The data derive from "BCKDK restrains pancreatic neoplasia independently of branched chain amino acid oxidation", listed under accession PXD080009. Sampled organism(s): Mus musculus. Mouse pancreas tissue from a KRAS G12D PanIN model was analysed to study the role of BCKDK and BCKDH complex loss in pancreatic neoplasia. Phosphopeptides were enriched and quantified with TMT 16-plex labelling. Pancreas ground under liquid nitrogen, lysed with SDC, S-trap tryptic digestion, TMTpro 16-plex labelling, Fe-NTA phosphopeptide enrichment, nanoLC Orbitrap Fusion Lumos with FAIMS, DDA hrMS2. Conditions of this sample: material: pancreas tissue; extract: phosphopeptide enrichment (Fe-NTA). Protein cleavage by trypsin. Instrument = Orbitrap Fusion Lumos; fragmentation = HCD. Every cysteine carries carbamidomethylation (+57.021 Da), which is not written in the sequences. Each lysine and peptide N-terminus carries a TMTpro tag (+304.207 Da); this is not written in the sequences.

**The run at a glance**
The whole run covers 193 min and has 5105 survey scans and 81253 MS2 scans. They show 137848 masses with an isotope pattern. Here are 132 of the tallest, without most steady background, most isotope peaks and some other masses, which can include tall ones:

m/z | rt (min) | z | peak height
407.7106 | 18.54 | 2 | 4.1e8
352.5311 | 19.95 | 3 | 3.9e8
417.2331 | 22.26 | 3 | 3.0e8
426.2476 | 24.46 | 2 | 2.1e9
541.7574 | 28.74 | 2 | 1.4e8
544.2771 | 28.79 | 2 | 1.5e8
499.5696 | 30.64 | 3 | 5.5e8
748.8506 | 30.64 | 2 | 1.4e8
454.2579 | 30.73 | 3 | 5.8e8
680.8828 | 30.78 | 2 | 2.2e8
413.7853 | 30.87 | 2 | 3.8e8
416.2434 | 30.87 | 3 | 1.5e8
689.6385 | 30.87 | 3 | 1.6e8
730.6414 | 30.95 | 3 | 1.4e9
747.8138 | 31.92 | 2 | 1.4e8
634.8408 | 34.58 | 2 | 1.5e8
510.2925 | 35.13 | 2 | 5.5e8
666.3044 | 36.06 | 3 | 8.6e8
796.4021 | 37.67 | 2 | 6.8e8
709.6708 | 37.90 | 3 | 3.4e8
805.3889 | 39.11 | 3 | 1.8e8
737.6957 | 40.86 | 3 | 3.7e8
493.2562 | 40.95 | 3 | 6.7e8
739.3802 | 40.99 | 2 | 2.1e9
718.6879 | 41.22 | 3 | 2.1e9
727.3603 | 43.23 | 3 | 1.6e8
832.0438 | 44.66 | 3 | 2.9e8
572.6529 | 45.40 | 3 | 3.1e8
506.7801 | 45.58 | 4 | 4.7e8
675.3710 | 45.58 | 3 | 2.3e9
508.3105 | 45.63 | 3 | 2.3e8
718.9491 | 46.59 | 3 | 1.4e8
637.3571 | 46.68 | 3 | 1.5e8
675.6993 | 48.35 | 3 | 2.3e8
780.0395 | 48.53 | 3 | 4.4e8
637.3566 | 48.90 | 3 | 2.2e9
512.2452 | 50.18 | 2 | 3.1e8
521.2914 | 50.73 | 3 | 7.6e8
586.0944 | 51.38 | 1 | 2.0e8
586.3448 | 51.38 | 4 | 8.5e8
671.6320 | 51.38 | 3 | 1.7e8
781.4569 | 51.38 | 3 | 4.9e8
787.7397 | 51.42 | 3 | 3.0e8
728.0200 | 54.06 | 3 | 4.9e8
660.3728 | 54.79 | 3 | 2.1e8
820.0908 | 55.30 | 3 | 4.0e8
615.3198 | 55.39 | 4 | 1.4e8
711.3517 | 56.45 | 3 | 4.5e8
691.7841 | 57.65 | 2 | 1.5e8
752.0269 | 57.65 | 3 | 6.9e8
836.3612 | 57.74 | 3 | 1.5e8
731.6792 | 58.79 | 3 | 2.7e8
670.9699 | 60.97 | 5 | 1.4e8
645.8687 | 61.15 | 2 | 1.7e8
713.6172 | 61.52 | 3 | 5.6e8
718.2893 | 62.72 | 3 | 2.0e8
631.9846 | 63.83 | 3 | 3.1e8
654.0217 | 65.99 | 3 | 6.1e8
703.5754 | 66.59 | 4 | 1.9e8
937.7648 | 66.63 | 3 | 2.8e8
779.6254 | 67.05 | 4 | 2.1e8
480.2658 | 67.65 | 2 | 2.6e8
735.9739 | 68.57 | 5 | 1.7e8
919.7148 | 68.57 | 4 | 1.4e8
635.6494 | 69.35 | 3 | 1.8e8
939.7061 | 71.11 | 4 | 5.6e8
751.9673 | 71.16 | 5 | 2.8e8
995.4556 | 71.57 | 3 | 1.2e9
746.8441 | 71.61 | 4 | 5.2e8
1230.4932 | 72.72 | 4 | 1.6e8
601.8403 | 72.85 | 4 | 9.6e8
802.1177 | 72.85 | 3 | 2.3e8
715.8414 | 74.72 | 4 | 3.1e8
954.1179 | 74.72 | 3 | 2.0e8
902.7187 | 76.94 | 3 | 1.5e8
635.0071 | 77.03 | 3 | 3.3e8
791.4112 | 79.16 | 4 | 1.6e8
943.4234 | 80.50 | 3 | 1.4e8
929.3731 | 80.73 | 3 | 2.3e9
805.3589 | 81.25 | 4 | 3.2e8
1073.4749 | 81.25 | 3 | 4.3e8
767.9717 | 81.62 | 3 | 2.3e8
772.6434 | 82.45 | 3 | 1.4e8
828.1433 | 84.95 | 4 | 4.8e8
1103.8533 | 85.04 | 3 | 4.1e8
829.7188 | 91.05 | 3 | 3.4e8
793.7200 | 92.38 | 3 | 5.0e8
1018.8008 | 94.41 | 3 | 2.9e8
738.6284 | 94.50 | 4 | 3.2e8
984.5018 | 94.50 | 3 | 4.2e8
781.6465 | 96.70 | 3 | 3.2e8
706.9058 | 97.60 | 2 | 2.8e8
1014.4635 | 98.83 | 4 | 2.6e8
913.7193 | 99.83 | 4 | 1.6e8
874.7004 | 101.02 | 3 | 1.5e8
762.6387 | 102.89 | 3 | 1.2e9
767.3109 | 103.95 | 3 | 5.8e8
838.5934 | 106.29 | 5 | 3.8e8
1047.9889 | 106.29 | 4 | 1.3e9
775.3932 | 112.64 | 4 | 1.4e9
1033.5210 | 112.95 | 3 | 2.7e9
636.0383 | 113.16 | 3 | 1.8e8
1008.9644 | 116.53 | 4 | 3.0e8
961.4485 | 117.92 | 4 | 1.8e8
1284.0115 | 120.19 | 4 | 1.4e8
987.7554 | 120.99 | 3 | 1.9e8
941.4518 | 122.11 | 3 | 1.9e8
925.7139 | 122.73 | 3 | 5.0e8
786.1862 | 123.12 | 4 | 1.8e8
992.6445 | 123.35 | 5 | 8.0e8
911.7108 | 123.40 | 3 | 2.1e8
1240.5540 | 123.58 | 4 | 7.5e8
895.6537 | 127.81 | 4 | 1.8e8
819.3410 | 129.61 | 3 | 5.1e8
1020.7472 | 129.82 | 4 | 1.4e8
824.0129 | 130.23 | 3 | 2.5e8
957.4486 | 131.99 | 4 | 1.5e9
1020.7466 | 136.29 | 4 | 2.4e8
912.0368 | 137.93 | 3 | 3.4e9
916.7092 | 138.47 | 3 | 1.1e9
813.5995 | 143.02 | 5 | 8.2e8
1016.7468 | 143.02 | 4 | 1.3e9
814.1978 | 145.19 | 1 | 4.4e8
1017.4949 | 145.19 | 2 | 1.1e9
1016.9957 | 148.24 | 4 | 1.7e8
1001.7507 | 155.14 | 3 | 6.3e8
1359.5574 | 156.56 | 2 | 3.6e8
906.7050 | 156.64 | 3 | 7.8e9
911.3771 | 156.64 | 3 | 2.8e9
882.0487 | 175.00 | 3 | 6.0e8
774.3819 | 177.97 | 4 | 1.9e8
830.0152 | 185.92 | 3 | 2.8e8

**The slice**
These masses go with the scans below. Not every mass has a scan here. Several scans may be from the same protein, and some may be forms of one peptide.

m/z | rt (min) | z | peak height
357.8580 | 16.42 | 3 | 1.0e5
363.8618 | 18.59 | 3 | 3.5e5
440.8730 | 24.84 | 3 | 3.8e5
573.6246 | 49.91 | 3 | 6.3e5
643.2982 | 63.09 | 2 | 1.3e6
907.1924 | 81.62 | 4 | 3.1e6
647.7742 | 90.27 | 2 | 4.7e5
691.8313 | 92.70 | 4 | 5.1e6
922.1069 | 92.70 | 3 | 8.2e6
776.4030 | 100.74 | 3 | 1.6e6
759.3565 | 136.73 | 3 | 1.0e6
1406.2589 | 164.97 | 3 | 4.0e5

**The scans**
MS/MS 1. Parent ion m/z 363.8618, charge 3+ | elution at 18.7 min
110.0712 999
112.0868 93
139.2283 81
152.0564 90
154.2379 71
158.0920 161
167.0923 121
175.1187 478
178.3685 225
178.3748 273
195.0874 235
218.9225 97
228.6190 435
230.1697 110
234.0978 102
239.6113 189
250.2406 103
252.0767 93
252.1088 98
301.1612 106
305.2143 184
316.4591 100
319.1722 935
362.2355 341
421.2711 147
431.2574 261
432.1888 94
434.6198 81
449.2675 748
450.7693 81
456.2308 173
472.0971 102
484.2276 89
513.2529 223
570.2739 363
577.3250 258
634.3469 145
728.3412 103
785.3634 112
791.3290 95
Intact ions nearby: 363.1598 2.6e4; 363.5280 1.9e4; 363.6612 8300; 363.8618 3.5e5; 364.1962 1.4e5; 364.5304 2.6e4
Likeliest peptide: GSAGGHGSR, probability 99%
Protein: Eukaryotic translation initiation factor 4H (Eif4h, Q9WUK2)
Ion assignments:
175.1187	y1
319.1722	y3
456.2308	y4
228.6190	y4^2+
513.2529	y5
570.2739	y6
728.3412	y8
362.2355	b1
449.2675	b2
577.3250	b4
634.3469	b5
158.0920	y1-NH3
301.1612	y3-H2O
431.2574	b2-H2O
421.2711	a2
167.0923	internal GH-CO
195.0874	internal GH
252.1088	internal GGH
110.0712	Imm-H
112.0868	Imm-R-NH3
305.2143	cleaved tag

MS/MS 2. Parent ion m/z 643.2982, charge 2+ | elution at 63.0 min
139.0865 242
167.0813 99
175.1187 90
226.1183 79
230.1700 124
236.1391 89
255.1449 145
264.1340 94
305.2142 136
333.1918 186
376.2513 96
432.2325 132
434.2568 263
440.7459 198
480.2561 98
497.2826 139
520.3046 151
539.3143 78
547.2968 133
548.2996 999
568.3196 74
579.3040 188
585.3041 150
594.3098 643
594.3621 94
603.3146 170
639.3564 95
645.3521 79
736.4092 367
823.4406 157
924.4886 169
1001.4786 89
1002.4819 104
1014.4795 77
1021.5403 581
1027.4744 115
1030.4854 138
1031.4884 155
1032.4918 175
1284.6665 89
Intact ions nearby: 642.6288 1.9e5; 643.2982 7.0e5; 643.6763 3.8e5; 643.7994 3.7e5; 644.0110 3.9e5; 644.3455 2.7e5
Likeliest peptide: AYS[+79.9663]SFGGGR, probability 55%; else AYSS[+79.9663]FGGGR, probability 35%
Too few site-determining ions to place the modification firmly.
Protein: Eukaryotic translation initiation factor 4H (Eif4h, Q9WUK2)
Ion assignments (top candidate):
175.1187	y1
376.2513	b1
539.3143	b2
594.3098	precursor-H3PO4^2+
305.2142	cleaved tag

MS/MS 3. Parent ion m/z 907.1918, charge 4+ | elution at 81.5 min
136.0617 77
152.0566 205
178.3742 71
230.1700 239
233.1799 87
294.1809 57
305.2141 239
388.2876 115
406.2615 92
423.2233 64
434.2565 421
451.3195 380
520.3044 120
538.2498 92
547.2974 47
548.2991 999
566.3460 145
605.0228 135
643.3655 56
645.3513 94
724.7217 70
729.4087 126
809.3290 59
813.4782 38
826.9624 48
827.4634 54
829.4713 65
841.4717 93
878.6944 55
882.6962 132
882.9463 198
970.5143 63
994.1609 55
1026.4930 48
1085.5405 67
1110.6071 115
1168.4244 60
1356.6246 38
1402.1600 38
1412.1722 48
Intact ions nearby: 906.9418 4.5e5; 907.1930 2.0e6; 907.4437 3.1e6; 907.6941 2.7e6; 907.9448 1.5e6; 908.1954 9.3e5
Likeliest peptide: ENPPVEDSS[+79.9663]DEDDKRNPGNLYDK, probability 50%; else ENPPVEDS[+79.9663]SDEDDKRNPGNLYDK, probability 45%
Too few site-determining ions to place the modification firmly.
Protein: Dolichyl-diphosphooligosaccharide--protein glycosyltransferase subunit STT3B (Stt3b, Q3TDQ1)
Ion assignments (top candidate):
451.3195	y1
566.3460	y2
729.4087	y3
1110.6071	y7
605.0228	y10^3+
643.3655	y11^3+
724.7217	y13^3+
434.2565	b1
548.2991	b2
645.3513	b3
841.4717	b5
970.5143	b6
1085.5405	b7
547.2974	y7-NH3^2+
1356.6246	b10-H3PO4
406.2615	a1
520.3044	a2
813.4782	a5
882.6962	precursor-H3PO4^4+
294.1809	internal PPV
423.2233	internal PPVE
538.2498	internal PPVED
305.2141	cleaved tag
882.9463	precursor-H3PO4^4+ 13C

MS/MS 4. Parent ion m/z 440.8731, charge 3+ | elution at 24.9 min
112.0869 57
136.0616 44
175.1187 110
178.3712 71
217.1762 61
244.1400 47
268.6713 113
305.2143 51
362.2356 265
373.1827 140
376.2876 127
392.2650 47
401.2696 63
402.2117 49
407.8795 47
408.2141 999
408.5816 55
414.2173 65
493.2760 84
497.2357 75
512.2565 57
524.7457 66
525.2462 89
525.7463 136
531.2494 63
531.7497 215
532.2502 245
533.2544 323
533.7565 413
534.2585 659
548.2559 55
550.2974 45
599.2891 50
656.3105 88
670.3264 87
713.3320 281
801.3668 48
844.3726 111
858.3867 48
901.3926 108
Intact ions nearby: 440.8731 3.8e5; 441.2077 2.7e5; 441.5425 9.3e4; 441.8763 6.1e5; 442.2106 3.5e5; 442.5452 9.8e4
Likeliest peptide: GMGGSRES[+79.9663]R, probability 90%; else GMGGS[+79.9663]RESR, probability 10%
Too few site-determining ions to place the modification firmly.
Protein: Eukaryotic translation initiation factor 4H (Eif4h, Q9WUK2)
Ion assignments (top candidate):
175.1187	y1
362.2356	b1
493.2760	b2
550.2974	b3
244.1400	y2-H3PO4
373.1827	y3-H3PO4
408.2141	precursor-H3PO4^3+
112.0869	Imm-R-NH3
305.2143	cleaved tag

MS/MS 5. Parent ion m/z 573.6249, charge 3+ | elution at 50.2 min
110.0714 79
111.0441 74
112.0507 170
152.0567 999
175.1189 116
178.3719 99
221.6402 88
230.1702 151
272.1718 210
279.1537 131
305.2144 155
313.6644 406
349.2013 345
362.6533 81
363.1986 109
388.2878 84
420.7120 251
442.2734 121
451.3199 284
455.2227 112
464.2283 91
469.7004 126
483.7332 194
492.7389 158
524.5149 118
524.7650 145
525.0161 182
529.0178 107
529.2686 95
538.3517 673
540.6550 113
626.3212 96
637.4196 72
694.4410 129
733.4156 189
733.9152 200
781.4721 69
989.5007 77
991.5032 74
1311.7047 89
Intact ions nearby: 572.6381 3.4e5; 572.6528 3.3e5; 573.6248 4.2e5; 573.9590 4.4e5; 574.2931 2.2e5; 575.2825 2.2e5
Likeliest peptide: HDS[+79.9663]VDSGVSK, probability 99%
Protein: Vasculin-like protein 1 (Gpbp1l1, Q6NZP2)
Ion assignments:
451.3199	y1
538.3517	y2
637.4196	y3
694.4410	y4
781.4721	y5
442.2734	b1
221.6402	b1^2+
279.1537	b2^2+
362.6533	b3^2+
469.7004	b5^2+
626.3212	b3-H3PO4
313.6644	b3-H3PO4^2+
363.1986	b4-H3PO4^2+
420.7120	b5-H3PO4^2+
464.2283	b6-H3PO4^2+
492.7389	b7-H3PO4^2+
110.0714	Imm-H
305.2144	cleaved tag

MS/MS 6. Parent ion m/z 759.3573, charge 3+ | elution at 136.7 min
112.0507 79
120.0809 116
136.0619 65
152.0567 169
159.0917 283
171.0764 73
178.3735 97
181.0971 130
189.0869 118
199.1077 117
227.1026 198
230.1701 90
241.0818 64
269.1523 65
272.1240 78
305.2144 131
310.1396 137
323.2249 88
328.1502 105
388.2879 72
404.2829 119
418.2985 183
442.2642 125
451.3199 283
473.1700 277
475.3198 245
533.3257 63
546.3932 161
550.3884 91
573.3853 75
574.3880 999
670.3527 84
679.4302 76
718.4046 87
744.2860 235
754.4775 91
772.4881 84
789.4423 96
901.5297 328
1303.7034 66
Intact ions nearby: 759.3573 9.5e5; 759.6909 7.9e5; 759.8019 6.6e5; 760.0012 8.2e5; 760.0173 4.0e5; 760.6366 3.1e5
Likeliest peptide: LGVPTEVSTDIPEMDTS[+79.9663]T, probability 55%; else LGVPTEVSTDIPEMDT[+79.9663]ST, probability 25%; else LGVPTEVSTDIPEMDTST[+79.9663], probability 5%; else something else, probability 15%
Too few site-determining ions to place the modification firmly.
Protein: Zinc finger protein 593 (Znf593, Q9DB42)
Ion assignments (top candidate):
418.2985	b1
475.3198	b2
574.3880	b3
772.4881	b5
901.5297	b6
1303.7034	b10
189.0869	y2-H3PO4
754.4775	b5-H2O
546.3932	a3
310.1396	internal PTE-H2O
328.1502	internal PTE
473.1700	internal PEMD
305.2144	cleaved tag

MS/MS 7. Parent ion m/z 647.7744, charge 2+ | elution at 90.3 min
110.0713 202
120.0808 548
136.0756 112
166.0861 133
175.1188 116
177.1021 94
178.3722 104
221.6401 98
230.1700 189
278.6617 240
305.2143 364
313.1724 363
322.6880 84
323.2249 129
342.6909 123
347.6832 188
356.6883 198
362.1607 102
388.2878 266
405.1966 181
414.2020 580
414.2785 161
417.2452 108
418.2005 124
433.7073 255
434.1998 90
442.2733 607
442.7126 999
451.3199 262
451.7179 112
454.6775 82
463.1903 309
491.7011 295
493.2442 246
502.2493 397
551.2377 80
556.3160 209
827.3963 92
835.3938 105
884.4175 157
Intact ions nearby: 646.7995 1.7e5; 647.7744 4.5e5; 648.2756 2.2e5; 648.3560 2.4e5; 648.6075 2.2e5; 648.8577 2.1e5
Likeliest peptide: HNS[+79.9663]SDGFF, probability 95%
Protein: Vasculin-like protein 1 (Gpbp1l1, Q6NZP2)
Ion assignments:
166.0861	y1
442.2733	b1
556.3160	b2
463.1903	b5^2+
491.7011	b6^2+
356.6883	b4-H3PO4^2+
827.3963	b5-H3PO4
414.2020	b5-H3PO4^2+
454.6775	b5-NH3^2+
884.4175	b6-H3PO4
442.7126	b6-H3PO4^2+
414.2785	a1
110.0713	Imm-H
120.0808	Imm-F
305.2143	cleaved tag

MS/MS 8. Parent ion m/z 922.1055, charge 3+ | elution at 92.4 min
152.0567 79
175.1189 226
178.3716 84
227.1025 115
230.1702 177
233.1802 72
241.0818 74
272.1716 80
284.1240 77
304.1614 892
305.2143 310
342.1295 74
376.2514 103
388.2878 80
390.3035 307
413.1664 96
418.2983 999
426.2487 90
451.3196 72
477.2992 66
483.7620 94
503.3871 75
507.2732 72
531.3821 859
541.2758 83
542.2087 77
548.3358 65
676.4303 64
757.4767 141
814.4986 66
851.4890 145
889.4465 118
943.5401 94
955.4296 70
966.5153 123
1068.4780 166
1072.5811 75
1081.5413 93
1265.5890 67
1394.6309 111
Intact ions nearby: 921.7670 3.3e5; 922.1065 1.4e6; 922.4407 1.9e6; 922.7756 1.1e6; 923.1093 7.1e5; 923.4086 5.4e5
Likeliest peptide: LLPEGEETVES[+79.9663]DDDKDER, probability 95%
Protein: UPF0690 protein C1orf52 homolog (Q9CWU4)
Ion assignments:
175.1189	y1
304.1614	y2
851.4890	y4
426.2487	y4^2+
966.5153	y5
483.7620	y5^2+
1081.5413	y6
541.2758	y6^2+
418.2983	b1
531.3821	b2
757.4767	b4
814.4986	b5
943.5401	b6
1072.5811	b7
1265.5890	y8-H3PO4
1394.6309	y9-H3PO4
955.4296	y14-H3PO4^2+
1068.4780	y16-H3PO4^2+
390.3035	a1
503.3871	a2
889.4465	precursor-H3PO4^3+
227.1025	internal PE
284.1240	internal PEG
413.1664	internal PEGE
542.2087	internal PEGEE
548.3358	internal DK
305.2143	cleaved tag

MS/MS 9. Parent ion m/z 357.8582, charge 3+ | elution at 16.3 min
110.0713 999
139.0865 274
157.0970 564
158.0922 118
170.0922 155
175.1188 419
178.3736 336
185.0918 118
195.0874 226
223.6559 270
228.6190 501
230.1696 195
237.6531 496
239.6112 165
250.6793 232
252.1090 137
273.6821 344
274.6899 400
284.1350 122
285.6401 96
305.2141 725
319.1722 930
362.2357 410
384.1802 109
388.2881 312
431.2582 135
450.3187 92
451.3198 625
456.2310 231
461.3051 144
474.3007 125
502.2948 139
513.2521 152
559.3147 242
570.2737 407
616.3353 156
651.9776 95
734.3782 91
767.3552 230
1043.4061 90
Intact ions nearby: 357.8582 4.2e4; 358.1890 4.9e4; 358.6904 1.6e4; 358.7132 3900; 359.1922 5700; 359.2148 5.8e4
Compared with scan 1, the neutral mass is about 18.01 Da lighter. The peaks in common include that scan's b1, y1, y3, y4, y4^2+, y5 and y6. Shifted by that mass: scan 1's b2 to 431.2582, b4 to 559.3147, b5 to 616.3353.
Likeliest peptide: GS[-18.0106]AGGHGSR, probability 90%
Protein: Eukaryotic translation initiation factor 4H (Eif4h, Q9WUK2)
Ion assignments:
175.1188	y1
319.1722	y3
456.2310	y4
228.6190	y4^2+
513.2521	y5
570.2737	y6
285.6401	y6^2+
362.2357	b1
431.2582	b2
502.2948	b3
559.3147	b4
616.3353	b5
158.0922	y1-NH3
474.3007	a3
195.0874	internal GH
252.1090	internal GGH
110.0713	Imm-H
305.2141	cleaved tag

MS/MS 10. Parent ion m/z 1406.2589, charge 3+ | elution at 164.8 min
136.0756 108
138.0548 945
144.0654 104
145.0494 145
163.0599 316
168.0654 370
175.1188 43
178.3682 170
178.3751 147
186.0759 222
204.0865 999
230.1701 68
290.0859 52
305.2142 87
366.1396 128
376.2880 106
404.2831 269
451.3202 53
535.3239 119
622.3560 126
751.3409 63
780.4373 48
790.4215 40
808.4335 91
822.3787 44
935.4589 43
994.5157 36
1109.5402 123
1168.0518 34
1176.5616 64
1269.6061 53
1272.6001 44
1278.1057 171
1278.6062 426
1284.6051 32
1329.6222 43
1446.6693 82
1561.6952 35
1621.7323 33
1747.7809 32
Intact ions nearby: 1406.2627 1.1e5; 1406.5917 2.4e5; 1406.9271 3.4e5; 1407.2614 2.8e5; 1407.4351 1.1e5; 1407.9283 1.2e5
Likeliest peptide: VMSWWDYGYQIAGMAN[+1864.6342]R, probability 90%
Protein: Dolichyl-diphosphooligosaccharide--protein glycosyltransferase subunit STT3B (Stt3b, Q3TDQ1)
Ion assignments:
175.1188	y1
404.2831	b1
535.3239	b2
622.3560	b3
808.4335	b4
994.5157	b5
1109.5402	b6
1272.6001	b7
1329.6222	b8
790.4215	b4-H2O
376.2880	a1
780.4373	a4
138.0548	HexNAc fragment
144.0654	HexNAc fragment
168.0654	HexNAc-2H2O
186.0759	HexNAc-H2O
204.0865	HexNAc
366.1396	HexHexNAc
1176.5616	Y0^2+
1278.1057	Y1^2+
136.0756	Imm-Y
305.2142	cleaved tag
1278.6062	Y1^2+ 13C

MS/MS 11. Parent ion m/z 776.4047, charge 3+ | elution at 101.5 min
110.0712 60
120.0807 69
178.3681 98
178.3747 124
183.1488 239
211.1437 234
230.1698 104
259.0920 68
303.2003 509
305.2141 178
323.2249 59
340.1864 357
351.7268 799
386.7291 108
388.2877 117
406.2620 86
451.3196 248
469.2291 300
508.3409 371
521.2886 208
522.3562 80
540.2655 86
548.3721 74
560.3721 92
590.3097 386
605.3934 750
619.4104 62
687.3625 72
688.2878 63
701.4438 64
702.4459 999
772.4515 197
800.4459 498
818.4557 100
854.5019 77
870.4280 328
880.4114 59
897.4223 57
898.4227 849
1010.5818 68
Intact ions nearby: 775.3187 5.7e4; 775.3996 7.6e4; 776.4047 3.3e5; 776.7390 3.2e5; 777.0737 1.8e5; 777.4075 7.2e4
Likeliest peptide: TDS[+79.9663]PLPLEEASTPPGK, probability 99%
Protein: Transmembrane protein 115 (Tmem115, Q9WUH1)
Ion assignments:
451.3196	y1
508.3409	y2
605.3934	y3
303.2003	y3^2+
702.4459	y4
351.7268	y4^2+
406.2620	b1
521.2886	b2
688.2878	b3
898.4227	b5
590.3097	b3-H3PO4
687.3625	b4-H3PO4
800.4459	b5-H3PO4
880.4114	b5-H2O
1010.5818	b7-H3PO4
870.4280	a5
183.1488	internal PL-CO
211.1437	internal PL
259.0920	internal EE
340.1864	internal PLE
469.2291	internal PLEE
540.2655	internal PLEEA
305.2141	cleaved tag

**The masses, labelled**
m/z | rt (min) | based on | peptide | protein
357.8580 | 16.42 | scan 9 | GS[-18.0106]AGGHGSR | Eif4h
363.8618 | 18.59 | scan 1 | GSAGGHGSR | Eif4h
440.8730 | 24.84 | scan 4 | GMGGSRES[+79.9663]R (site uncertain) | Eif4h
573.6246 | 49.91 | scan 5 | HDS[+79.9663]VDSGVSK | Gpbp1l1
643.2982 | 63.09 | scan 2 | AYS[+79.9663]SFGGGR (site uncertain) | Eif4h
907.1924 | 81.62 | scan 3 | ENPPVEDSS[+79.9663]DEDDKRNPGNLYDK (site uncertain) | Stt3b
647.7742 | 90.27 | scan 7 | HNS[+79.9663]SDGFF | Gpbp1l1
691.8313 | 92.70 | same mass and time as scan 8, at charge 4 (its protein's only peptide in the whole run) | LLPEGEETVES[+79.9663]DDDKDER | UPF0690 protein C1orf52 homolog (Q9CWU4) (rests on one peptide)
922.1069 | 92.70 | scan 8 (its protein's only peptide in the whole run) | LLPEGEETVES[+79.9663]DDDKDER | UPF0690 protein C1orf52 homolog (Q9CWU4) (rests on one peptide)
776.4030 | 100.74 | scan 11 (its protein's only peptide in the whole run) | TDS[+79.9663]PLPLEEASTPPGK | Tmem115 (rests on one peptide)
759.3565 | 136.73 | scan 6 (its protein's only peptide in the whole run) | LGVPTEVSTDIPEMDTS[+79.9663]T (site uncertain) | Znf593 (rests on one peptide)
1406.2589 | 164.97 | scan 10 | VMSWWDYGYQIAGMAN[+1864.6342]R | Stt3b

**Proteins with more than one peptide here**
- Scans 1, 2, 4 and 9: 3 peptides of Eukaryotic translation initiation factor 4H (Eif4h, Q9WUK2). These scans cover residues 11-19, 23-31 and 137-145 of its 248 residues.
- Scans 3 and 10: 2 peptides of Dolichyl-diphosphooligosaccharide--protein glycosyltransferase subunit STT3B (Stt3b, Q3TDQ1). These scans cover residues 488-510 and 598-614 of its 823 residues.
- Scans 5 and 7: 2 peptides of Vasculin-like protein 1 (Gpbp1l1, Q6NZP2). These scans cover residues 47-54 and 74-83 of its 473 residues.